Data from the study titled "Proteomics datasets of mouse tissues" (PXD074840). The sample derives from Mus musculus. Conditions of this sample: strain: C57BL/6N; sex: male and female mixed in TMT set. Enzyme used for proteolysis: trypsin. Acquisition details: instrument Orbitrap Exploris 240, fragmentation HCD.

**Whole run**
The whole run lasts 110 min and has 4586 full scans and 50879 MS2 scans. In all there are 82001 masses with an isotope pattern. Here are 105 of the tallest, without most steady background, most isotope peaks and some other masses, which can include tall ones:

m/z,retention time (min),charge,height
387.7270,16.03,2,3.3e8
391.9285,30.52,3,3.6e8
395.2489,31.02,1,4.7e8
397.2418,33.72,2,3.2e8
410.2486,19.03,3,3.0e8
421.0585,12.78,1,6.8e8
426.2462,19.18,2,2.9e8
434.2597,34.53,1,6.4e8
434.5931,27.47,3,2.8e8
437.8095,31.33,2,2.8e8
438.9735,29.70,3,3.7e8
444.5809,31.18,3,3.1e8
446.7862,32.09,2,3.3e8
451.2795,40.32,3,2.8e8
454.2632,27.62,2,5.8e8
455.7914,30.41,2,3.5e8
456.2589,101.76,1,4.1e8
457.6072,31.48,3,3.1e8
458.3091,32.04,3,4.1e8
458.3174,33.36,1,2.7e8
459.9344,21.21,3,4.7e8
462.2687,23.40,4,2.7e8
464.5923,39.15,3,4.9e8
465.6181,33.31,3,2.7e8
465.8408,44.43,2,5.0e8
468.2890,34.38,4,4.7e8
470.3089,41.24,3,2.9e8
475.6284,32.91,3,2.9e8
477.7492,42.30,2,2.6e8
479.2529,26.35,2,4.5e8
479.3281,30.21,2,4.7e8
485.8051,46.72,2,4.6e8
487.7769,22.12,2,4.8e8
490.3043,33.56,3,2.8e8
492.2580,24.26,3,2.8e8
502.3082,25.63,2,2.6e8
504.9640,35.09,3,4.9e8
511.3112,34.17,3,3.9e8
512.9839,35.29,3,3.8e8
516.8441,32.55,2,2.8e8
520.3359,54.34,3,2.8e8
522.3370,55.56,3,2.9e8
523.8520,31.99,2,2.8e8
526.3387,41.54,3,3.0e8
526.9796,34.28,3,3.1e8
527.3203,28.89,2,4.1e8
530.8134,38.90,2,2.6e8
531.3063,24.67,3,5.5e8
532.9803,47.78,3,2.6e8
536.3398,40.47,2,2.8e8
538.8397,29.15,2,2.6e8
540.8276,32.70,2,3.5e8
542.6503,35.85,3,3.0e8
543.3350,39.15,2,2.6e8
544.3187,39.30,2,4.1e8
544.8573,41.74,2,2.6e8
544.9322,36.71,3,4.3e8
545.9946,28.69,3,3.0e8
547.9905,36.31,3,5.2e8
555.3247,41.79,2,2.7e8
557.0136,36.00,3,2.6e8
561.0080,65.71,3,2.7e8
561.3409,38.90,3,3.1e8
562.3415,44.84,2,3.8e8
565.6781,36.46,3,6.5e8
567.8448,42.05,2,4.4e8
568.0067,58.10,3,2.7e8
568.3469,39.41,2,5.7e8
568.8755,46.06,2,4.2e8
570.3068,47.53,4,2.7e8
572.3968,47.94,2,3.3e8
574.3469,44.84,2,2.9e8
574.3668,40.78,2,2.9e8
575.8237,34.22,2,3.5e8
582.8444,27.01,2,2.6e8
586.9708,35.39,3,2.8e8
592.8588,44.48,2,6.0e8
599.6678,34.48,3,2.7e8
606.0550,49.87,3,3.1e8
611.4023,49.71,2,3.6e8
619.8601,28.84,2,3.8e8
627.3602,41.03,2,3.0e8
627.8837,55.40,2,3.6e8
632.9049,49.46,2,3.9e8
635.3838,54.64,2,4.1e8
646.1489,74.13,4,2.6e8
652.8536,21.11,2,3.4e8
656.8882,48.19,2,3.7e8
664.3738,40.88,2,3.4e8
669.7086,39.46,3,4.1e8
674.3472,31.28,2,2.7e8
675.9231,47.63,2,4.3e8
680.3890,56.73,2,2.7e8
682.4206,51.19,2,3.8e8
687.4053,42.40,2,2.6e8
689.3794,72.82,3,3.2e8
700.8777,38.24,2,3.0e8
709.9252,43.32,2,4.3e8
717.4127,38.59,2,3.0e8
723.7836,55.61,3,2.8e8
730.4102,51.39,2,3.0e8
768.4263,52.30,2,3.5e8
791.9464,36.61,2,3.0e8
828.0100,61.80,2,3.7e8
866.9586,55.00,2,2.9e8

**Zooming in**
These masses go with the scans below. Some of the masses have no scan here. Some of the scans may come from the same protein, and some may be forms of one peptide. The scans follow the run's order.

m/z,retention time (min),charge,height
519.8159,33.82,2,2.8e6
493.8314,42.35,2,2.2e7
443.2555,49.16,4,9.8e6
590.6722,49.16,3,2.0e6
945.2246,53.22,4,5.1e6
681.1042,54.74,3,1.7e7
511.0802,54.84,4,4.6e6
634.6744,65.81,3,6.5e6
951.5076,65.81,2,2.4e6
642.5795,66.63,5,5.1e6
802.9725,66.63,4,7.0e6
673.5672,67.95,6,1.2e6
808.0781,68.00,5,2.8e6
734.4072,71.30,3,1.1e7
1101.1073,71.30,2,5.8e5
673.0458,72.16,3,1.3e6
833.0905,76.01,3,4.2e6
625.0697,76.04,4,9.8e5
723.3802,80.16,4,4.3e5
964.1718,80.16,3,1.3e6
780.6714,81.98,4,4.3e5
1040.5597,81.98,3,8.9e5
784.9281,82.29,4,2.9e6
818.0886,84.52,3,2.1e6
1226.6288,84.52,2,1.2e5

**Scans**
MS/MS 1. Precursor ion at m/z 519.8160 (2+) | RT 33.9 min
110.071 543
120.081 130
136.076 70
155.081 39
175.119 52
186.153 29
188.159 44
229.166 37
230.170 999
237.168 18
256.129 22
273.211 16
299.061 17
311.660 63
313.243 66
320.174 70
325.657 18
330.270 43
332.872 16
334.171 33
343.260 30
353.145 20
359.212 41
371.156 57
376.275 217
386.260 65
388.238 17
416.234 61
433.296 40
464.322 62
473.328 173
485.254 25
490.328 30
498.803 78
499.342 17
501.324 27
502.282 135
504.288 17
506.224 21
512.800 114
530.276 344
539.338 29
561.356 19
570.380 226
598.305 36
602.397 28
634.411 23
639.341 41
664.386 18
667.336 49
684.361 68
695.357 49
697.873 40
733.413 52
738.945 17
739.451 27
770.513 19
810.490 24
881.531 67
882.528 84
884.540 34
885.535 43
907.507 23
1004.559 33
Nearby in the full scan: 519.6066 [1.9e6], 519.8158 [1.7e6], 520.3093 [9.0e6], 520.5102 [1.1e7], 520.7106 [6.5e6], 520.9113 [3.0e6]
Annotated peaks:
175.119 y1 +R
539.338 b3-H2O
110.071 imm. H
230.170 tag ion
Best candidate: [TMT6plex]-VLDGLHR
Estimated confidence: 60%
Protein: 3-alpha-hydroxysteroid dehydrogenase type 1 (Akr1c14, Q91WT7), if the peptide is right

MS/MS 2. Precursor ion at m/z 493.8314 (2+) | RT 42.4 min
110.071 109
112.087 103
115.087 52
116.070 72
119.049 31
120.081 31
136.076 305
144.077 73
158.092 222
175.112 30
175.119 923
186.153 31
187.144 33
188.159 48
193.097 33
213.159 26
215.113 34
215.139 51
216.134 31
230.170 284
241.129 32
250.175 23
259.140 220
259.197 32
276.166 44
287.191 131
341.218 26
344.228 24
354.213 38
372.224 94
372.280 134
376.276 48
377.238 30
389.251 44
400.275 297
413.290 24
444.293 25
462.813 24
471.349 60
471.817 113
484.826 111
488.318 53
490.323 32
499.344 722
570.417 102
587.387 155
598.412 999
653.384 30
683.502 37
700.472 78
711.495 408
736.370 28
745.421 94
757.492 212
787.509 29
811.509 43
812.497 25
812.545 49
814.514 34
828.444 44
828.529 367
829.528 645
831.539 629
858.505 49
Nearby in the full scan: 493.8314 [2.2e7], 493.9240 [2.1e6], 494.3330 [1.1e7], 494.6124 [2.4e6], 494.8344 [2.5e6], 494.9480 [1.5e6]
Annotated peaks:
175.119 y1 +R
276.166 y2 +T
389.251 y3 +L
488.318 y4 +V
587.387 y5 +V
700.472 y6 +I
287.191 b1 +[TMT6plex]-G
400.275 b2 +I
499.344 b3 +V
598.412 b4 +V
711.495 b5 +L
812.545 b6 +T
158.092 y1-NH3
259.140 y2-NH3
372.224 y3-NH3
259.197 a1
372.280 a2
471.349 a3
570.417 a4
683.502 a5
484.826 precursor-H2O++
187.144 internal LT-CO
213.159 internal IV
215.139 internal LT
112.087 imm. R-NH3
230.170 tag ion
Best candidate: [TMT6plex]-GIVVLTR
Estimated confidence: 99%
Protein: 3-alpha-hydroxysteroid dehydrogenase type 1 (Akr1c14, Q91WT7)

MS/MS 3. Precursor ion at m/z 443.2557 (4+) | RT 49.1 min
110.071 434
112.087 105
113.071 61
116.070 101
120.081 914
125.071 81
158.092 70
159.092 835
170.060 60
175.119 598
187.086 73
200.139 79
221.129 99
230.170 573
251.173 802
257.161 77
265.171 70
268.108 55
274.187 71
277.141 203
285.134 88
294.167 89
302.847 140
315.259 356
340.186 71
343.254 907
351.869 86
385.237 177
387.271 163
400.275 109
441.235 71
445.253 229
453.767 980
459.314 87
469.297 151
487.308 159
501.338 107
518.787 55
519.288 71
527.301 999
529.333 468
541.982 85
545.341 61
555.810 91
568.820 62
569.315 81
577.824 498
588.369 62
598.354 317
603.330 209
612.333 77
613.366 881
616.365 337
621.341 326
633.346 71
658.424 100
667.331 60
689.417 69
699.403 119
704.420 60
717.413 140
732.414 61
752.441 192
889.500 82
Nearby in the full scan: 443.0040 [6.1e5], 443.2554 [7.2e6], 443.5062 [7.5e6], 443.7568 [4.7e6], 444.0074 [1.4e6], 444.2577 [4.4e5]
Annotated peaks:
175.119 y1 +R
274.187 y2 +V
387.271 y3 +L
613.366 y5 +PE
385.237 y6++ +R
257.161 y6+++
453.767 y7++ +H
302.847 y7+++
527.301 y8++ +F
351.869 y8+++
577.824 y9++ +T
621.341 y10++ +S
343.254 b1 +[TMT6plex]-L
529.333 b2 +W
616.365 b3 +S
717.413 b4 +T
158.092 y1-NH3
752.441 y6-NH3
889.500 y7-NH3
445.253 y7-NH3++
518.787 y8-NH3++
568.820 y9-H2O++
569.315 y9-NH3++
612.333 y10-H2O++
598.354 b3-H2O
699.403 b4-H2O
315.259 a1
501.338 a2
588.369 a3
689.417 a4
285.134 internal FH
294.167 internal HR
340.186 internal PEL
441.235 internal FHR
110.071 imm. H
112.087 imm. R-NH3
120.081 imm. F
159.092 imm. W
230.170 tag ion
519.288 y8-NH3++ isotope
Best candidate: [TMT6plex]-LWSTFHRPELVR
Estimated confidence: 99%
Protein: 3-alpha-hydroxysteroid dehydrogenase type 1 (Akr1c14, Q91WT7)

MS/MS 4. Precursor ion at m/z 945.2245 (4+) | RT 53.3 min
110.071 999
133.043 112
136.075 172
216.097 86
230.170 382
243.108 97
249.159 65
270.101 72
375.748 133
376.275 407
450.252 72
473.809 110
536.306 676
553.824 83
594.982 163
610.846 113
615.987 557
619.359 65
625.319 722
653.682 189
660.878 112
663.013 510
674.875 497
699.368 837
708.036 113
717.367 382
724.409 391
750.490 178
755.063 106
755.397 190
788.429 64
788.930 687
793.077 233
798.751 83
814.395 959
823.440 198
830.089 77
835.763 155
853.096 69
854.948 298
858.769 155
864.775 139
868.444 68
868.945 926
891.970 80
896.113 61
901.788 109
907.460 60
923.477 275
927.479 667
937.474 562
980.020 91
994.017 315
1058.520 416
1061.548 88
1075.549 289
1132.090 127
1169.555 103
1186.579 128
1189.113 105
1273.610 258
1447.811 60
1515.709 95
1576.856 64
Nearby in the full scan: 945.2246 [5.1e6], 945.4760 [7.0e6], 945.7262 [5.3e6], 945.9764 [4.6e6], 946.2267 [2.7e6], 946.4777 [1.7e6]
Annotated peaks:
376.275 y1 +K[TMT6plex]
536.306 y2 +C[Carbamidomethyl]
699.368 y3 +Y
814.395 y4 +D
927.479 y5 +L
1058.520 y6 +M
1186.579 y7 +Q
1273.610 y8 +S
1515.709 y10 +NQ
750.490 b2 +[TMT6plex]-YK[TMT6plex]
375.748 b2++
473.809 b4++ +PV
553.824 b5++ +C[Carbamidomethyl]
610.846 b6++ +N
674.875 b7++ +Q
1447.811 b8 +V
724.409 b8++
1576.856 b9 +E
788.930 b9++
868.945 b10++ +C[Carbamidomethyl]
937.474 b11++ +H
625.319 b11+++
994.017 b12++ +L
663.013 b12+++
1075.549 b13++ +Y
717.367 b13+++
1132.090 b14++ +L
755.063 b14+++
1189.113 b15++ +N
793.077 b15+++
835.763 b16+++ +Q
864.775 b17+++ +S
907.460 b18+++ +Q
1169.555 y7-NH3
216.097 internal QS
243.108 internal NQ
110.071 imm. H
133.043 imm. C(cam)
136.075 imm. Y
230.170 tag ion
755.397 b14+++ isotope
Best candidate: [TMT6plex]-YK[TMT6plex]PVC[Carbamidomethyl]NQVEC[Carbamidomethyl]HLYLNQSQMLDYC[Carbamidomethyl]K[TMT6plex]
Estimated confidence: 99%
Protein: 3-alpha-hydroxysteroid dehydrogenase type 1 (Akr1c14, Q91WT7)

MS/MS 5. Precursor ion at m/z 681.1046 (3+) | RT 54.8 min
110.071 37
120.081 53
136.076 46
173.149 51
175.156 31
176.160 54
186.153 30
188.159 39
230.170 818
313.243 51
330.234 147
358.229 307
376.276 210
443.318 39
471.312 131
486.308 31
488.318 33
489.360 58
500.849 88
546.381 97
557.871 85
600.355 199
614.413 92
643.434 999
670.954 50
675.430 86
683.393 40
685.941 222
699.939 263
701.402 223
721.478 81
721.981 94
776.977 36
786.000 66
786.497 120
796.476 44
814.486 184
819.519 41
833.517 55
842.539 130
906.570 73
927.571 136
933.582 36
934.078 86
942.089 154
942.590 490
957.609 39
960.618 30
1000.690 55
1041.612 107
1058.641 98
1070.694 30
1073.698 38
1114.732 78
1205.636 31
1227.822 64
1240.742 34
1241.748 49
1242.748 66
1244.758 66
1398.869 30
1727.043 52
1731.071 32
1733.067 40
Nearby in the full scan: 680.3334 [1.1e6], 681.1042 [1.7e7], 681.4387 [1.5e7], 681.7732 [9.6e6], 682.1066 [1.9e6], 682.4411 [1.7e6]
Annotated peaks:
376.276 y1 +K[TMT6plex]
489.360 y2 +L
546.381 y3 +G
643.434 y4 +P
1000.690 y5 +K[TMT6plex]
500.849 y5++
1114.732 y6 +N
557.871 y6++
1227.822 y7 +L
614.413 y7++
670.954 y8++ +I
721.478 y9++ +T
786.000 y10++ +E
842.539 y11++ +L
358.229 b1 +[TMT6plex]-Q
471.312 b2 +L
600.355 b3 +E
701.402 b4 +T
814.486 b5 +I
927.571 b6 +L
1041.612 b7 +N
1398.869 b8 +K[TMT6plex]
699.939 b8++
776.977 b10++ +PG
833.517 b11++ +L
683.393 b4-H2O
796.476 b5-H2O
330.234 a1
443.318 a2
786.497 a5
675.430 precursor-NH3+++
230.170 tag ion
721.981 y9++ isotope
Best candidate: [TMT6plex]-QLETILNK[TMT6plex]PGLK[TMT6plex]
Estimated confidence: 99%
Protein: 3-alpha-hydroxysteroid dehydrogenase type 1 (Akr1c14, Q91WT7)

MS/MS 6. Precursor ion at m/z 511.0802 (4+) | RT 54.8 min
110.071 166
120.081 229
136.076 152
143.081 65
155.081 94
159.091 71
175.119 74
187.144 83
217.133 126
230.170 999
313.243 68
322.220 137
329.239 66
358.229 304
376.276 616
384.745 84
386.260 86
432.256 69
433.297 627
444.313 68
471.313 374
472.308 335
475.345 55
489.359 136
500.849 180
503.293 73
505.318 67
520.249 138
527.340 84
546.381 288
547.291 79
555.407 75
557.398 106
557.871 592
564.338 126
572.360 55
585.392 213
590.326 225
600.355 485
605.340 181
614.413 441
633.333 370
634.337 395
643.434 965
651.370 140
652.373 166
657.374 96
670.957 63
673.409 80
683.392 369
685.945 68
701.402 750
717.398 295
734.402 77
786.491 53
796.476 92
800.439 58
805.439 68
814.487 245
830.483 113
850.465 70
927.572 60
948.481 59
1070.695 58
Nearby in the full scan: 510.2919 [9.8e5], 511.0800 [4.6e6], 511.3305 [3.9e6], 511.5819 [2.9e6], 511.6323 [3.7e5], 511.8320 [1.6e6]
Same neutral mass as scan 5, in a different charge state and at about the same time. The peaks in common include that scan's y1, y2, y3, y4, y5++, y6++, y7++ and y8++.
Annotated peaks:
376.276 y1 +K[TMT6plex]
489.359 y2 +L
546.381 y3 +G
643.434 y4 +P
322.220 y4++
500.849 y5++ +K[TMT6plex]
557.871 y6++ +N
614.413 y7++ +L
670.957 y8++ +I
358.229 b1 +[TMT6plex]-Q
471.313 b2 +L
600.355 b3 +E
701.402 b4 +T
814.487 b5 +I
927.572 b6 +L
683.392 b4-H2O
796.476 b5-H2O
572.360 a3
673.409 a4
786.491 a5
155.081 internal PG
444.313 internal NK[TMT6plex]-CO
472.308 internal NK[TMT6plex]
585.392 internal LNK[TMT6plex]
230.170 tag ion
Best candidate: [TMT6plex]-QLETILNK[TMT6plex]PGLK[TMT6plex]
Estimated confidence: 99%
Protein: 3-alpha-hydroxysteroid dehydrogenase type 1 (Akr1c14, Q91WT7)

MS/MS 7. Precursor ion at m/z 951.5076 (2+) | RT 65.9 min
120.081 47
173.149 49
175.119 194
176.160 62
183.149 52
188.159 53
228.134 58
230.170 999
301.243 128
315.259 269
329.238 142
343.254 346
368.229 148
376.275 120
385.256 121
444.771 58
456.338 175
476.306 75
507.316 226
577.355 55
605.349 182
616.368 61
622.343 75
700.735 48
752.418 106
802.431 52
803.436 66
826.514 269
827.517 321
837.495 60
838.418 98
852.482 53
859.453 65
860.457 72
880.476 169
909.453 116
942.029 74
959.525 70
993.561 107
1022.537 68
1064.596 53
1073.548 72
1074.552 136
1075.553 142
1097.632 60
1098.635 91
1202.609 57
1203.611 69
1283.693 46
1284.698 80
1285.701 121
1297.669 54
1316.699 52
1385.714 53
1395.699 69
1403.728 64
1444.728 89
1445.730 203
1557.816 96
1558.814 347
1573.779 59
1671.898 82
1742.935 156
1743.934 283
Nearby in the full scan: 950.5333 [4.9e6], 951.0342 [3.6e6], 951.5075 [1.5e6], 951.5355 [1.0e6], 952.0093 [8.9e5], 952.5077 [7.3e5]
Annotated peaks:
376.275 y1 +K[TMT6plex]
507.316 y2 +M
622.343 y3 +D
838.418 y5 +SE
909.453 y6 +A
1022.537 y7 +L
1297.669 y9 +FQ
1573.779 y11 +FE
329.238 b1 +[TMT6plex]-V
476.306 b2 +F
605.349 b3 +E
752.418 b4 +F
880.476 b5 +Q
993.561 b6 +L
1064.596 b7 +A
1395.699 b10 +SED
301.243 a1
577.355 a3
852.482 a5
120.081 imm. F
230.170 tag ion
Best candidate: [TMT6plex]-VFEFQLASEDMK[TMT6plex]
Estimated confidence: 99%
Protein: 3-alpha-hydroxysteroid dehydrogenase type 1 (Akr1c14, Q91WT7)
Likely interfering peptide: [TMT6plex]-ILC[Carbamidomethyl]GEGVDQLSLPLR, 2+, precursor 950.03. Ions: y1 175.119, y3 385.256, b2 456.338, b3 616.368, b5 802.431, y7 826.514, b6 859.453, b8 1073.548, y10 1097.632, y12 1283.693

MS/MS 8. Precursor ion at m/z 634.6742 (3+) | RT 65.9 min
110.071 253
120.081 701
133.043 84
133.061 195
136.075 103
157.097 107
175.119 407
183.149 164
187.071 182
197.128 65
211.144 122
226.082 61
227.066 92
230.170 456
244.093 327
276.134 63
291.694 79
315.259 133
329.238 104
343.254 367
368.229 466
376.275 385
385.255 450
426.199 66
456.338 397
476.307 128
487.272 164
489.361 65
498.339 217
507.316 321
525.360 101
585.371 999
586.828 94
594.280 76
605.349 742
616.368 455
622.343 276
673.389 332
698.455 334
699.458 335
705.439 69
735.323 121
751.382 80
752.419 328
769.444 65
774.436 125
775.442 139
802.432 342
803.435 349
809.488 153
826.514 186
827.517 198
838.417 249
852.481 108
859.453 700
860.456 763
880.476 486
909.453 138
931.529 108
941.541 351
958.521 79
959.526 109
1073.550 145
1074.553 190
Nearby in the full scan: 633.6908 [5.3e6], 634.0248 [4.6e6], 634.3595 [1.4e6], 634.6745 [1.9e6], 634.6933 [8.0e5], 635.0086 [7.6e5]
The same neutral mass as scan 7, in a different charge state and at about the same time. Shared peaks include that scan's b3, b4, b5, y1, y2, y3, y5 and y6.
Annotated peaks:
376.275 y1 +K[TMT6plex]
507.316 y2 +M
622.343 y3 +D
751.382 y4 +E
838.417 y5 +S
909.453 y6 +A
329.238 b1 +[TMT6plex]-V
476.307 b2 +F
605.349 b3 +E
752.419 b4 +F
880.476 b5 +Q
852.481 a5
120.081 imm. F
230.170 tag ion
Best candidate: [TMT6plex]-VFEFQLASEDMK[TMT6plex]
Estimated confidence: 99%
Protein: 3-alpha-hydroxysteroid dehydrogenase type 1 (Akr1c14, Q91WT7)
Likely interfering peptide: [TMT6plex]-ILC[Carbamidomethyl]GEGVDQLSLPLR, 3+, precursor 633.69. Ions: y1 175.119, y3 385.255, b2 456.338, y4 498.339, y5 585.371, b3 616.368, b4 673.389, y6 698.455, b5 802.432, y7 826.514, b6 859.453, y8 941.541, b7 958.521, b8 1073.550

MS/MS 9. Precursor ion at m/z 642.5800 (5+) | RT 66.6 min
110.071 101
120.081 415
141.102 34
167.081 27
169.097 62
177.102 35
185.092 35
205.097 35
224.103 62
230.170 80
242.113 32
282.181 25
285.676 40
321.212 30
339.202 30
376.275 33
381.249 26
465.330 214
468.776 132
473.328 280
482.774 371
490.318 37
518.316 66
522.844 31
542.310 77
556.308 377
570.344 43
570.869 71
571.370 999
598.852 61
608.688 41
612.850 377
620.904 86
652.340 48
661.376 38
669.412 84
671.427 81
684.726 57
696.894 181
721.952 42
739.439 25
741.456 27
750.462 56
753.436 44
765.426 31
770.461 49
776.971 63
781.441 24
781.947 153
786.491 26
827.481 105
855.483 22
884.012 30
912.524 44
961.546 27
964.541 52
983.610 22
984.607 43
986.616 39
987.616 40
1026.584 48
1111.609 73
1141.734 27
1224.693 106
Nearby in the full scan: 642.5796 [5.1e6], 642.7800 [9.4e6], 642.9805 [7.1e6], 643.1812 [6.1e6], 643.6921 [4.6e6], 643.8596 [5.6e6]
Annotated peaks:
376.275 y1 +K[TMT6plex]
473.328 y2 +P
465.330 y4++ +K[TMT6plex]V
522.844 y5++ +D
1141.734 y6 +P
571.370 y6++
381.249 y6+++
620.904 y7++ +V
671.427 y8++ +T
721.952 y9++ +T
750.462 y10++ +G
770.461 b5
827.481 b6 +G
964.541 b7 +H
482.774 b7++
1111.609 b8 +F
556.308 b8++
1224.693 b9 +I
612.850 b9++
661.376 b10++ +P
696.894 b11++ +A
753.436 b12++ +L
781.947 b13++ +G
855.483 b14++ +F
741.456 y10-H2O++
141.102 internal PA-CO
169.097 internal PA
177.102 internal GF-CO
205.097 internal GF
282.181 internal IPA
339.202 internal PALG
570.344 internal PDK[TMT6plex]
669.412 internal VPDK[TMT6plex]
110.071 imm. H
120.081 imm. F
230.170 tag ion
Best candidate: [TMT6plex]-VVLNDGHFIPALGFGTTVPDK[TMT6plex]VPK[TMT6plex]
Estimated confidence: 99%
Protein: 3-alpha-hydroxysteroid dehydrogenase type 1 (Akr1c14, Q91WT7)

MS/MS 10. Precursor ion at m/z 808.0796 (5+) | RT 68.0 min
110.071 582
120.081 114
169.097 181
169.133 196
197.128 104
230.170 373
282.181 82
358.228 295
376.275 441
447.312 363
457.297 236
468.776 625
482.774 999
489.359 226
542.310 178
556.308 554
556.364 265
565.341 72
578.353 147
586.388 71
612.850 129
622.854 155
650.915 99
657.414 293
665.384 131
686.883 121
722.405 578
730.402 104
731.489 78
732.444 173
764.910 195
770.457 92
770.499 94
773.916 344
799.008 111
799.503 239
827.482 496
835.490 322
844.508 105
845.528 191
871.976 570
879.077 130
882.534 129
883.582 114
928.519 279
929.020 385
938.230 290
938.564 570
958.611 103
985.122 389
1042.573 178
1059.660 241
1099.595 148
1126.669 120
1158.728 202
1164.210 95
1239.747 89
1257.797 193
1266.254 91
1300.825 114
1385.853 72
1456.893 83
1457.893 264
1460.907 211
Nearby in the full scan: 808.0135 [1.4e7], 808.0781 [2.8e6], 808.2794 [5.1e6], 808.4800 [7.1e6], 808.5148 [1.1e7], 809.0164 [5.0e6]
Compared with scan 9, this peptide measures about 827.50 Da heavier. Shared peaks include scan 9's b5, b6, b7++, b8++, b9++ and y1. Moved by the same mass, divided by the ion's charge: scan 9's y2 to 1300.825 (y7 here), y4++ to 879.077 (y9++ here), y6++ to 985.122 (y11++ here), y10++ to 1164.210 (y15++ here).
Annotated peaks:
376.275 y1 +K[TMT6plex]
489.359 y2 +I
731.489 y4 +EL
1300.825 y7 +PK[TMT6plex]D
650.915 y7++
879.077 y9++ +K[TMT6plex]V
586.388 y9+++
985.122 y11++ +PD
1164.210 y15++
1266.254 y17++ +GF
844.508 y17+++
938.230 y20+++ +PAL
770.457 b5
827.482 b6 +G
482.774 b7++ +H
556.308 b8++ +F
612.850 b9++ +I
282.181 internal IPA
110.071 imm. H
120.081 imm. F
230.170 tag ion
938.564 y20+++ isotope
Best candidate: [TMT6plex]-VVLNDGHFIPALGFGTTVPDK[TMT6plex]VPK[TMT6plex]DELIK[TMT6plex]
Estimated confidence: 90%
Protein: 3-alpha-hydroxysteroid dehydrogenase type 1 (Akr1c14, Q91WT7)
Likely interfering peptide: [TMT6plex]-QVVTLLNELK[TMT6plex], 2+, precursor 808.01. Ions: b2 457.297, b3 556.364, b4 657.414, y4 732.444, b5 770.499, y5 845.528, b6 883.582, y6 958.611, y7 1059.660, b8 1126.669, y8 1158.728, b9 1239.747, y9 1257.797

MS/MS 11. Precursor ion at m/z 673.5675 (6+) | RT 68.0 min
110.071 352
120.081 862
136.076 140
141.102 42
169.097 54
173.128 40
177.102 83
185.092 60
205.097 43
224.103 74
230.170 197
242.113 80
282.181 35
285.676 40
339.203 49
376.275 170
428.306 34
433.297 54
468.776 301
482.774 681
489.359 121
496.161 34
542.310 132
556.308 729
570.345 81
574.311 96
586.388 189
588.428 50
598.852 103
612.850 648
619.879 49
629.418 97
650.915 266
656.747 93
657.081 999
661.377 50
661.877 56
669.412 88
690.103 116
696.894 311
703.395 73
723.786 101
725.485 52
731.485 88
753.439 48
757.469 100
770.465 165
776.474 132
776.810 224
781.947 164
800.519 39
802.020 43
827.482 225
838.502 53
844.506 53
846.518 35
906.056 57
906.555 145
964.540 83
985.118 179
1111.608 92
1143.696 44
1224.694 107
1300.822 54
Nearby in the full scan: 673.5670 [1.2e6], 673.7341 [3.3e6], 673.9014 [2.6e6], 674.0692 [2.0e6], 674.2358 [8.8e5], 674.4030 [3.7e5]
The same neutral mass as scan 10, at another charge and at about the same time. Recurring here: that scan's y1, y2, y4, y7, y7++, y9+++, y11++ and y17+++.
Annotated peaks:
376.275 y1 +K[TMT6plex]
489.359 y2 +I
731.485 y4 +EL
846.518 y5 +D
1300.822 y7 +PK[TMT6plex]
650.915 y7++
586.388 y9+++ +K[TMT6plex]V
985.118 y11++ +PD
657.081 y11+++
690.103 y12+++ +V
723.786 y13+++ +T
757.469 y14+++ +T
776.474 y15+++ +G
844.506 y17+++ +GF
428.306 b2 +[TMT6plex]-VV
770.465 b5 +LND
827.482 b6 +G
964.540 b7 +H
482.774 b7++
1111.608 b8 +F
556.308 b8++
1224.694 b9 +I
612.850 b9++
661.377 b10++ +P
696.894 b11++ +A
753.439 b12++ +L
781.947 b13++ +G
141.102 internal PA-CO
169.097 internal PA
177.102 internal GF-CO
205.097 internal GF
282.181 internal IPA
339.203 internal PALG
570.345 internal PDK[TMT6plex]
669.412 internal VPDK[TMT6plex]
110.071 imm. H
120.081 imm. F
230.170 tag ion
661.877 b10++ isotope
776.810 y15+++ isotope
Best candidate: [TMT6plex]-VVLNDGHFIPALGFGTTVPDK[TMT6plex]VPK[TMT6plex]DELIK[TMT6plex]
Estimated confidence: 99%
Protein: 3-alpha-hydroxysteroid dehydrogenase type 1 (Akr1c14, Q91WT7)

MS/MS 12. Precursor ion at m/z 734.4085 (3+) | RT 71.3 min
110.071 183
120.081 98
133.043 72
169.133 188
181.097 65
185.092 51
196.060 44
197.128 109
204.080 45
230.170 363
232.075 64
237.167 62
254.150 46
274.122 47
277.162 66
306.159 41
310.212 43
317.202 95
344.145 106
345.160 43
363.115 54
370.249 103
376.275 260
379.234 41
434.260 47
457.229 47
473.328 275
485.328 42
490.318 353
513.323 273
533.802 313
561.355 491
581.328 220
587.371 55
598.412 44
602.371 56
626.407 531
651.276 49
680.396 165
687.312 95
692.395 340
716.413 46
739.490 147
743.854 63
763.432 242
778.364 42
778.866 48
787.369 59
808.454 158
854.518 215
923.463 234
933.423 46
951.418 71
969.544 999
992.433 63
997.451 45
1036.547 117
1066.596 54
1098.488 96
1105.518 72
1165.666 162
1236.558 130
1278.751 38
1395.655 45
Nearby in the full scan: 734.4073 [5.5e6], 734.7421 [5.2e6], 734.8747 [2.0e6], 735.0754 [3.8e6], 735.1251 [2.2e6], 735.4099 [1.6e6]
Annotated peaks:
376.275 y1 +K[TMT6plex]
490.318 y2 +N
561.355 y3 +A
692.395 y4 +M
763.432 y5 +A
923.463 y6 +C[Carbamidomethyl]
1036.547 y7 +L
317.202 b1 +[TMT6plex]-S
513.323 b3 +PV
626.407 b4 +L
739.490 b5 +L
854.518 b6 +D
969.544 b7 +D
1066.596 b8 +P
1165.666 b9 +V
1278.751 b10 +L
485.328 a3
598.412 a4
169.133 internal PV-CO
197.128 internal PV
204.080 internal C[Carbamidomethyl]A-CO
232.075 internal C[Carbamidomethyl]A
274.122 internal LC[Carbamidomethyl]
310.212 internal PVL
344.145 internal LDD
345.160 internal LC[Carbamidomethyl]A
363.115 internal C[Carbamidomethyl]AM
457.229 internal LLDD
133.043 imm. C(cam)
230.170 tag ion
Best candidate: [TMT6plex]-SPVLLDDPVLC[Carbamidomethyl]AMANK[TMT6plex]
Estimated confidence: 99%
Protein: 3-alpha-hydroxysteroid dehydrogenase type 1 (Akr1c14, Q91WT7)

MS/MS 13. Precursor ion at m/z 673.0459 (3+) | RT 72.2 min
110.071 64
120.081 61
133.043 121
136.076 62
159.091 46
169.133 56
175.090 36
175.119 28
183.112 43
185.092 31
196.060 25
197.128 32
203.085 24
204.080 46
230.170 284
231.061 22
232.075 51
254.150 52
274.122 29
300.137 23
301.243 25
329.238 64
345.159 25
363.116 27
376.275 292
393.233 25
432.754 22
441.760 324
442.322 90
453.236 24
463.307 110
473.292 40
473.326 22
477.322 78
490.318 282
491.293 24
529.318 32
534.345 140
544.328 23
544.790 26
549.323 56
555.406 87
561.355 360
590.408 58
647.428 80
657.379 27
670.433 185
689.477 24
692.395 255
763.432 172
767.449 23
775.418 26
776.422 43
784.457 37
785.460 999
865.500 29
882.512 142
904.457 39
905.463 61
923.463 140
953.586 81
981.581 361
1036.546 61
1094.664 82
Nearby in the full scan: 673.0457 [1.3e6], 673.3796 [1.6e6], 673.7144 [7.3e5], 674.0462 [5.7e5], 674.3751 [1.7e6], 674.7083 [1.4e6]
Against scan 12, the neutral mass is about 184.09 Da lighter. The peaks in common include scan 12's y1, y2, y3, y4, y5, y6 and y7. Shifted by that mass: that scan's b3 to 329.238 (b1 here), b4 to 442.322 (b2 here), b5 to 555.406 (b3 here), b6 to 670.433 (b4 here), b7 to 785.460 (b5 here).
Annotated peaks:
376.275 y1 +K[TMT6plex]
490.318 y2 +N
561.355 y3 +A
692.395 y4 +M
763.432 y5 +A
923.463 y6 +C[Carbamidomethyl]
1036.546 y7 +L
329.238 b1 +[TMT6plex]-V
442.322 b2 +L
555.406 b3 +L
670.433 b4 +D
785.460 b5 +D
882.512 b6 +P
981.581 b7 +V
1094.664 b8 +L
473.292 y2-NH3
544.328 y3-NH3
767.449 b5-H2O
301.243 a1
953.586 a7
169.133 internal PV-CO
175.090 internal AM-CO
197.128 internal PV
203.085 internal AM
204.080 internal C[Carbamidomethyl]A-CO
231.061 internal DD
232.075 internal C[Carbamidomethyl]A
274.122 internal LC[Carbamidomethyl]
345.159 internal LC[Carbamidomethyl]A
363.116 internal C[Carbamidomethyl]AM
133.043 imm. C(cam)
230.170 tag ion
Best candidate: [TMT6plex]-VLLDDPVLC[Carbamidomethyl]AMANK[TMT6plex]
Estimated confidence: 99%
Protein: 3-alpha-hydroxysteroid dehydrogenase type 1 (Akr1c14, Q91WT7)

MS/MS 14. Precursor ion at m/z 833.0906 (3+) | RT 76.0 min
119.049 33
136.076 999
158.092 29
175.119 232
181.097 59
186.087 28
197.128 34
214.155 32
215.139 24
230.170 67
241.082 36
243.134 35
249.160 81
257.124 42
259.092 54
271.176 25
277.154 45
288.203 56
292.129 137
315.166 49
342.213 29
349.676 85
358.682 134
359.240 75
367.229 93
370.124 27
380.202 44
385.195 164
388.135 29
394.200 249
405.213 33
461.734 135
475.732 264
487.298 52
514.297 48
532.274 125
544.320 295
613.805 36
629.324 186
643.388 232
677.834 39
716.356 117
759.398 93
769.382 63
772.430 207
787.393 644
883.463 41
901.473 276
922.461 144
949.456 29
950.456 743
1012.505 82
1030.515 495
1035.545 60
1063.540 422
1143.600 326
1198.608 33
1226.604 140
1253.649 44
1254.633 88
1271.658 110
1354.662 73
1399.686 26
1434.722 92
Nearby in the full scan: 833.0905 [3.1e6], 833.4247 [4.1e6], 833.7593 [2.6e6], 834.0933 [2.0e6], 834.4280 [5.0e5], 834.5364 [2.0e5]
Annotated peaks:
175.119 y1 +R
288.203 y2 +I
359.240 y3 +A
487.298 y4 +Q
544.320 y5 +G
643.388 y6 +V
772.430 y7 +E
901.473 y8 +E
1030.515 y9 +E
1143.600 y10 +I
1271.658 y11 +Q
1434.722 y12 +Y
367.229 b1 +[TMT6plex]-H
514.297 b2 +F
629.324 b3 +D
315.166 b3++
716.356 b4 +S
358.682 b4++
787.393 b5 +A
394.200 b5++
950.456 b6 +Y
475.732 b6++
1063.540 b7 +L
532.274 b7++
1226.604 b8 +Y
613.805 b8++
1354.662 b9 +Q
677.834 b9++
158.092 y1-NH3
271.176 y2-NH3
342.213 y3-NH3
883.463 y8-H2O
1012.505 y9-H2O
1253.649 y11-H2O
1254.633 y11-NH3
349.676 b4-H2O++
769.382 b5-H2O
385.195 b5-H2O++
759.398 a5
922.461 a6
1035.545 a7
1198.608 a8
186.087 internal GQ
215.139 internal IE-CO
241.082 internal EE-H2O
243.134 internal IE
249.160 internal YL-CO
257.124 internal GQA
259.092 internal EE
277.154 internal YL
292.129 internal YQ
370.124 internal EEE-H2O
388.135 internal EEE
405.213 internal LYQ
136.076 imm. Y
230.170 tag ion
Best candidate: [TMT6plex]-HFDSAYLYQIEEEVGQAIR
Estimated confidence: 99%
Protein: 3-alpha-hydroxysteroid dehydrogenase type 1 (Akr1c14, Q91WT7)

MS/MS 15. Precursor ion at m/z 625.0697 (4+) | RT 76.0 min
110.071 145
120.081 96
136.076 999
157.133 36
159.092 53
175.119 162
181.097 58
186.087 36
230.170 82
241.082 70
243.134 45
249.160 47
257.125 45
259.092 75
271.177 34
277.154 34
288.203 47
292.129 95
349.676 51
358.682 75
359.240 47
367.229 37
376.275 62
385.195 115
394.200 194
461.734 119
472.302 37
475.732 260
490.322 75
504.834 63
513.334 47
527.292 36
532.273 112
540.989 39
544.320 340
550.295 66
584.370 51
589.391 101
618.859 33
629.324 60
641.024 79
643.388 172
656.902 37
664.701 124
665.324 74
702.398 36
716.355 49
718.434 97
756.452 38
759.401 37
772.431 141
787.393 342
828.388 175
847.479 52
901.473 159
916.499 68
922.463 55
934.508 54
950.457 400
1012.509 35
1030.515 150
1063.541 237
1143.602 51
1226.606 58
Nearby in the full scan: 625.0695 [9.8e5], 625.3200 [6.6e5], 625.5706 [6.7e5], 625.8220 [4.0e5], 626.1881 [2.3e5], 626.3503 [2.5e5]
Same neutral mass as scan 14, at another charge and at about the same time. The peaks in common include scan 14's y2, y3, y5, y6, y7, y8, y9 and y10.
Annotated peaks:
175.119 y1 +R
288.203 y2 +I
359.240 y3 +A
544.320 y5 +GQ
643.388 y6 +V
772.431 y7 +E
901.473 y8 +E
1030.515 y9 +E
1143.602 y10 +I
367.229 b1 +[TMT6plex]-H
629.324 b3 +FD
716.355 b4 +S
358.682 b4++
787.393 b5 +A
394.200 b5++
950.457 b6 +Y
475.732 b6++
1063.541 b7 +L
532.273 b7++
1226.606 b8 +Y
271.177 y2-NH3
527.292 y5-NH3
1012.509 y9-H2O
349.676 b4-H2O++
385.195 b5-H2O++
759.401 a5
922.463 a6
186.087 internal GQ
241.082 internal EE-H2O
243.134 internal IE
249.160 internal YL-CO
257.125 internal GQA
259.092 internal EE
277.154 internal YL
292.129 internal YQ
110.071 imm. H
120.081 imm. F
136.076 imm. Y
230.170 tag ion
Best candidate: [TMT6plex]-HFDSAYLYQIEEEVGQAIR
Estimated confidence: 99%
Protein: 3-alpha-hydroxysteroid dehydrogenase type 1 (Akr1c14, Q91WT7)
Likely interfering peptide: [TMT6plex]-LFVEESIYDEFVR, 3+, precursor 625.66. Ions: b2 490.322, y4 550.295, b3 589.391, y5 665.324, b4 718.434, y6 828.388, b5 847.479, b6 934.508

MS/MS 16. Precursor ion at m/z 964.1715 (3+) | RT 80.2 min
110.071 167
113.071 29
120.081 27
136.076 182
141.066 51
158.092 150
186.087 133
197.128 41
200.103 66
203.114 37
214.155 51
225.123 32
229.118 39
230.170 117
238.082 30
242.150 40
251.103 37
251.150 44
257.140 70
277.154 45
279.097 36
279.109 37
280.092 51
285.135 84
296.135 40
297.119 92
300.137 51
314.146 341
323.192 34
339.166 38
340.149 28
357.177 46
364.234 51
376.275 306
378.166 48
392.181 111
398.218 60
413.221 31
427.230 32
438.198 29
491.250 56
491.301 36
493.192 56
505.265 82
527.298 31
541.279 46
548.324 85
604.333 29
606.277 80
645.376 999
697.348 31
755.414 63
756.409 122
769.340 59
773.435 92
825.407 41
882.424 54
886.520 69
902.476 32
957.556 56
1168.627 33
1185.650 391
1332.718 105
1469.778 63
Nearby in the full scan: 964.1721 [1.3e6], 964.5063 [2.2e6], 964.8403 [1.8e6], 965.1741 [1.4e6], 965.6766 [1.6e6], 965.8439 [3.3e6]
Annotated peaks:
376.275 y1 +K[TMT6plex]
491.301 y2 +D
548.324 y3 +G
645.376 y4 +P
323.192 y4++
773.435 y5 +Q
886.520 y6 +L
957.556 y7 +A
1185.650 y9 +PM
1332.718 y10 +F
1469.778 y11 +H
902.476 y21+++
186.087 b2 +NA
314.146 b3 +Q
427.230 b4 +L
756.409 y5-NH3
1168.627 y9-NH3
296.135 b3-H2O
297.119 b3-NH3
158.092 a2
200.103 internal AQ
214.155 internal QL-CO
229.118 internal LD
242.150 internal QL
251.103 internal DY-CO
251.150 internal IH
257.140 internal HF-CO
277.154 internal LY
279.097 internal DY
285.135 internal HF
300.137 internal PMA
357.177 internal QLD
364.234 internal IIH
378.166 internal DYV
392.181 internal LDY
398.218 internal IHF
413.221 internal PMAL
491.250 internal LDYV
493.192 internal DYVD
505.265 internal DLYI
527.298 internal YIIH
541.279 internal PMALQ
110.071 imm. H
120.081 imm. F
136.076 imm. Y
230.170 tag ion
Best candidate: NAQLDYVDLYIIHFPMALQPGDK[TMT6plex]
Estimated confidence: 99%
Protein: 3-alpha-hydroxysteroid dehydrogenase type 1 (Akr1c14, Q91WT7)

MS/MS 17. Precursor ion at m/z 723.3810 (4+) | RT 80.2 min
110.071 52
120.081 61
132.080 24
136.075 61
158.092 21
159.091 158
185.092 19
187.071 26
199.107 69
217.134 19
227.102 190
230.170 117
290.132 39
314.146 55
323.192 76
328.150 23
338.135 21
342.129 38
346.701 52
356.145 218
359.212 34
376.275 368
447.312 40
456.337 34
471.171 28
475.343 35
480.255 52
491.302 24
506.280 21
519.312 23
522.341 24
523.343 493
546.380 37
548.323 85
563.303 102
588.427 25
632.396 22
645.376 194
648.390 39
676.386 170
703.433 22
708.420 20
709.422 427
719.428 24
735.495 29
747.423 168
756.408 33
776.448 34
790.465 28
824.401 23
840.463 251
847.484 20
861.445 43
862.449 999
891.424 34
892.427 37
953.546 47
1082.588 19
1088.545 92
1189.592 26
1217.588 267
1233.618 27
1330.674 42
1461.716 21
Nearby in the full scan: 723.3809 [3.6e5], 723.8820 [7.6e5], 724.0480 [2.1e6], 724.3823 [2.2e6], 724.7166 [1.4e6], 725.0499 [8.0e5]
Same neutral mass as scan 16, at another charge and at about the same time. The peaks in common include scan 16's b3, y1, y2, y3, y4 and y4++.
Annotated peaks:
376.275 y1 +K[TMT6plex]
491.302 y2 +D
548.323 y3 +G
645.376 y4 +P
323.192 y4++
314.146 b3 +NAQ
756.408 y5-NH3
158.092 a2
110.071 imm. H
120.081 imm. F
136.075 imm. Y
230.170 tag ion
Best candidate: NAQLDYVDLYIIHFPMALQPGDK[TMT6plex]
Estimated confidence: 60%
Protein: 3-alpha-hydroxysteroid dehydrogenase type 1 (Akr1c14, Q91WT7), if the peptide is right

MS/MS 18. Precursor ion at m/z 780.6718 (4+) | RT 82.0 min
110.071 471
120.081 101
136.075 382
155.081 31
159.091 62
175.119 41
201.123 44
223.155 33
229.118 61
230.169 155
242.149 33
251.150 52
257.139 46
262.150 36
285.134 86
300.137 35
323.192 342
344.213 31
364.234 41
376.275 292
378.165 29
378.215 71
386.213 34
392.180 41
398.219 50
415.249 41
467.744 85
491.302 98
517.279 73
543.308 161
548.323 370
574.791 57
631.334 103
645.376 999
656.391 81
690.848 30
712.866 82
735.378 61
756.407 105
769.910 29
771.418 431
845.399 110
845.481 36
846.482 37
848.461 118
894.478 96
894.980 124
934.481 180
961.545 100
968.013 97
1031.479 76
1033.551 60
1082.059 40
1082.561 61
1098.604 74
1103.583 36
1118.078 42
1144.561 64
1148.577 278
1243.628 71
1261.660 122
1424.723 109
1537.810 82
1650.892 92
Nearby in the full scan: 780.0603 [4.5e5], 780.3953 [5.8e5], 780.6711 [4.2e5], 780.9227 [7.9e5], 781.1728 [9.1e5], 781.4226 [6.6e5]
Relative to scan 16, this peptide measures about 229.17 Da heavier. Recurring here: that scan's y1, y2, y3, y4 and y4++. Shifted by that mass: that scan's b2 to 415.249, b3 to 543.308, b4 to 656.391.
Annotated peaks:
376.275 y1 +K[TMT6plex]
491.302 y2 +D
548.323 y3 +G
645.376 y4 +P
323.192 y4++
344.213 b1 +[TMT6plex]-N
415.249 b2 +A
543.308 b3 +Q
656.391 b4 +L
771.418 b5 +D
934.481 b6 +Y
1033.551 b7 +V
1148.577 b8 +D
1261.660 b9 +L
1424.723 b10 +Y
1537.810 b11 +I
1650.892 b12 +I
894.478 b13++ +H
968.013 b14++ +F
1082.059 b16++ +PM
756.407 y5-NH3
378.215 y5-H2O++
398.219 b2-NH3
155.081 internal PG
201.123 internal LD-CO
223.155 internal IH-CO
229.118 internal LD
242.149 internal QL
251.150 internal IH
257.139 internal HF-CO
285.134 internal HF
300.137 internal PMA
364.234 internal IIH
378.165 internal DYV
392.180 internal LDY
110.071 imm. H
120.081 imm. F
136.075 imm. Y
230.169 tag ion
894.980 b13++ isotope
1082.561 b16++ isotope
Best candidate: [TMT6plex]-NAQLDYVDLYIIHFPMALQPGDK[TMT6plex]
Estimated confidence: 99%
Protein: 3-alpha-hydroxysteroid dehydrogenase type 1 (Akr1c14, Q91WT7)

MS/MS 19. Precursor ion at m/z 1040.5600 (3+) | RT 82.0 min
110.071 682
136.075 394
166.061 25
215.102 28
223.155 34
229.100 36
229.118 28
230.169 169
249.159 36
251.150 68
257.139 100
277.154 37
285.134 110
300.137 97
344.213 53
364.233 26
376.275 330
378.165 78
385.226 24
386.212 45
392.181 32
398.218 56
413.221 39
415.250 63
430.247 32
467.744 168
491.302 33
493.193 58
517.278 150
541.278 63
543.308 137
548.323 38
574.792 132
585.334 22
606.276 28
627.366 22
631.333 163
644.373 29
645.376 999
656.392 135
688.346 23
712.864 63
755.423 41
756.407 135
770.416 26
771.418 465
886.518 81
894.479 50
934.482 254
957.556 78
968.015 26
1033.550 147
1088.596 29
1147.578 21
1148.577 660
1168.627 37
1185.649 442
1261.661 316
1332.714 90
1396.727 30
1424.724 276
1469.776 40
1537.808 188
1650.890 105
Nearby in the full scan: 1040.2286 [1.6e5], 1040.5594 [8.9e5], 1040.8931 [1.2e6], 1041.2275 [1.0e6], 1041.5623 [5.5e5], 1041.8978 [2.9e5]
Same neutral mass as scan 18, in a different charge state and at about the same time. Shared peaks include that scan's b11, b12, b13++, b14++, y1, y2, y3 and y4.
Annotated peaks:
376.275 y1 +K[TMT6plex]
491.302 y2 +D
548.323 y3 +G
645.376 y4 +P
886.518 y6 +LQ
957.556 y7 +A
1088.596 y8 +M
1185.649 y9 +P
1332.714 y10 +F
1469.776 y11 +H
344.213 b1 +[TMT6plex]-N
415.250 b2 +A
543.308 b3 +Q
656.392 b4 +L
771.418 b5 +D
934.482 b6 +Y
1033.550 b7 +V
1148.577 b8 +D
1261.661 b9 +L
1424.724 b10 +Y
1537.808 b11 +I
1650.890 b12 +I
894.479 b13++ +H
968.015 b14++ +F
627.366 y4-H2O
755.423 y5-H2O
756.407 y5-NH3
1168.627 y9-NH3
1396.727 a10
215.102 internal VD
223.155 internal IH-CO
229.100 internal PM
229.118 internal LD
249.159 internal LY-CO
251.150 internal IH
257.139 internal HF-CO
277.154 internal LY
285.134 internal HF
300.137 internal PMA
364.233 internal IIH
378.165 internal DYV
392.181 internal LDY
398.218 internal IHF
413.221 internal PMAL
493.193 internal DYVD
541.278 internal PMALQ
110.071 imm. H
136.075 imm. Y
230.169 tag ion
Best candidate: [TMT6plex]-NAQLDYVDLYIIHFPMALQPGDK[TMT6plex]
Estimated confidence: 99%
Protein: 3-alpha-hydroxysteroid dehydrogenase type 1 (Akr1c14, Q91WT7)

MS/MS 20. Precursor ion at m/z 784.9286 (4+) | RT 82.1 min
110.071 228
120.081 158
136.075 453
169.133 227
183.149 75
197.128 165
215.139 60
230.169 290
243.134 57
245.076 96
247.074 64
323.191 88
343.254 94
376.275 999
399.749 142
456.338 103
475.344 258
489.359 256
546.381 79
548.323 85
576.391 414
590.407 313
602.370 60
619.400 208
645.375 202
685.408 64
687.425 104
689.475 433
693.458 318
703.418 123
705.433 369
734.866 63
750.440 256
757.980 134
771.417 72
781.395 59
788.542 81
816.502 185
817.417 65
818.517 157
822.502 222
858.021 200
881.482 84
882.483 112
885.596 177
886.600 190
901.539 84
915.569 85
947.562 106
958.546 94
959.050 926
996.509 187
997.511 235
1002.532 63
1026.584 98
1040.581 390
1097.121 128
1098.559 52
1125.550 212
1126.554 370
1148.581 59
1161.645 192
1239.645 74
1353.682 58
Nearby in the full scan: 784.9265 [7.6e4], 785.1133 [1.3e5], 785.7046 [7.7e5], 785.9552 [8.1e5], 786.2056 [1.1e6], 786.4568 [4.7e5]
Annotated peaks:
376.275 y1 +K[TMT6plex]
489.359 y2 +L
689.475 y4 +SL
818.517 y5 +E
771.417 b11-NH3++
230.169 tag ion
Best candidate: [TMT6plex]-DSGQK[TMT6plex]PASESLVDETSDIESLLK[TMT6plex] as its M+1 isotope
Estimated confidence: 25%
Other candidates: [TMT6plex]-NAQLDYVDLYIIHFPM[Oxidation]ALQPGDK[TMT6plex] as its M+1 isotope - 20%
More than one sequence is compatible with the scan.

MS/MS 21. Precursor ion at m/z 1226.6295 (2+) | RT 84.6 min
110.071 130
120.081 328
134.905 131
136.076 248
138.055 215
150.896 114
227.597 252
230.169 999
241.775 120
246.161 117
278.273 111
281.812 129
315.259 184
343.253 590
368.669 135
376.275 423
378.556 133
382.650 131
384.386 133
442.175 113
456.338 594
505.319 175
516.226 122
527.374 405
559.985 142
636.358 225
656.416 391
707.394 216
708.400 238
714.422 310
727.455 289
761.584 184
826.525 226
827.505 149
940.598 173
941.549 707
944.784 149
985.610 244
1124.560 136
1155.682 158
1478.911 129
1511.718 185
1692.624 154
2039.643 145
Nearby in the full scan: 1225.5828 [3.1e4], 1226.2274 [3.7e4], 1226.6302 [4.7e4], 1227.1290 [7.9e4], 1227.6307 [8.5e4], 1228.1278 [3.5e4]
Annotated peaks:
376.275 y1 +K[TMT6plex]
505.319 y2 +E
636.358 y3 +M
707.394 y4 +A
1511.718 y10
343.253 b1 +[TMT6plex]-L
456.338 b2 +L
527.374 b3 +A
656.416 b4 +E
727.455 b5 +A
826.525 b6 +V
941.549 b7 +D
315.259 a1
230.169 tag ion
Best candidate: [TMT6plex]-LLAEAVDLC[Carbamidomethyl]DTWEAMEK[TMT6plex]
Estimated confidence: 99%
Protein: 3-alpha-hydroxysteroid dehydrogenase type 1 (Akr1c14, Q91WT7)

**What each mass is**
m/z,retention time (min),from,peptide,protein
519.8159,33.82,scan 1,[TMT6plex]-VLDGLHR (uncertain),"Akr1c14, if the peptide is right"
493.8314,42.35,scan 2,[TMT6plex]-GIVVLTR,Akr1c14
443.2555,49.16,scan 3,[TMT6plex]-LWSTFHRPELVR,Akr1c14
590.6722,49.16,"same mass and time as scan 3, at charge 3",[TMT6plex]-LWSTFHRPELVR,Akr1c14
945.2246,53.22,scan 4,[TMT6plex]-YK[TMT6plex]PVC[Carbamidomethyl]NQVEC[Carbamidomethyl]HLYLNQSQMLDYC[Carbamidomethyl]K[TMT6plex],Akr1c14
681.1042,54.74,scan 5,[TMT6plex]-QLETILNK[TMT6plex]PGLK[TMT6plex],Akr1c14
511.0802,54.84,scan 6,[TMT6plex]-QLETILNK[TMT6plex]PGLK[TMT6plex],Akr1c14
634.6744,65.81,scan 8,[TMT6plex]-VFEFQLASEDMK[TMT6plex],Akr1c14
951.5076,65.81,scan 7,[TMT6plex]-VFEFQLASEDMK[TMT6plex],Akr1c14
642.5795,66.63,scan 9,[TMT6plex]-VVLNDGHFIPALGFGTTVPDK[TMT6plex]VPK[TMT6plex],Akr1c14
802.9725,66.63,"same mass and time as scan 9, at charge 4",[TMT6plex]-VVLNDGHFIPALGFGTTVPDK[TMT6plex]VPK[TMT6plex],Akr1c14
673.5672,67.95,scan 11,[TMT6plex]-VVLNDGHFIPALGFGTTVPDK[TMT6plex]VPK[TMT6plex]DELIK[TMT6plex],Akr1c14
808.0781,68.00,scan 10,[TMT6plex]-VVLNDGHFIPALGFGTTVPDK[TMT6plex]VPK[TMT6plex]DELIK[TMT6plex],Akr1c14
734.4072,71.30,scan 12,[TMT6plex]-SPVLLDDPVLC[Carbamidomethyl]AMANK[TMT6plex],Akr1c14
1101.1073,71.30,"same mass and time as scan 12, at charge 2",[TMT6plex]-SPVLLDDPVLC[Carbamidomethyl]AMANK[TMT6plex],Akr1c14
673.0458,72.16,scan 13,[TMT6plex]-VLLDDPVLC[Carbamidomethyl]AMANK[TMT6plex],Akr1c14
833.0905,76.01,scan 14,[TMT6plex]-HFDSAYLYQIEEEVGQAIR,Akr1c14
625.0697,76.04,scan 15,[TMT6plex]-HFDSAYLYQIEEEVGQAIR,Akr1c14
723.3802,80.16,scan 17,NAQLDYVDLYIIHFPMALQPGDK[TMT6plex] (uncertain),"Akr1c14, if the peptide is right"
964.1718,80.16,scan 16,NAQLDYVDLYIIHFPMALQPGDK[TMT6plex],Akr1c14
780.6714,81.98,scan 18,[TMT6plex]-NAQLDYVDLYIIHFPMALQPGDK[TMT6plex],Akr1c14
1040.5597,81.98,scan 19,[TMT6plex]-NAQLDYVDLYIIHFPMALQPGDK[TMT6plex],Akr1c14
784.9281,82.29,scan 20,[TMT6plex]-DSGQK[TMT6plex]PASESLVDETSDIESLLK[TMT6plex] as its M+1 isotope (only a guess),-
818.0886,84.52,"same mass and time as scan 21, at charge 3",[TMT6plex]-LLAEAVDLC[Carbamidomethyl]DTWEAMEK[TMT6plex],Akr1c14
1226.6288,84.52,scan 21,[TMT6plex]-LLAEAVDLC[Carbamidomethyl]DTWEAMEK[TMT6plex],Akr1c14

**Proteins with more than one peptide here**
- Scans 2, 3, 4, 5, 6, 7, 8, 9, 10, 11, 12, 13, 14, 15, 16, 18, 19 and 21: 12 peptides of 3-alpha-hydroxysteroid dehydrogenase type 1 (Akr1c14, Q91WT7). These scans cover residues 8-36, 48-66, 85-96, 105-127, 137-153, 172-207, 232-247, 264-270 and 283-294 of its 323 residues. Scans 1 and 17 may belong here too.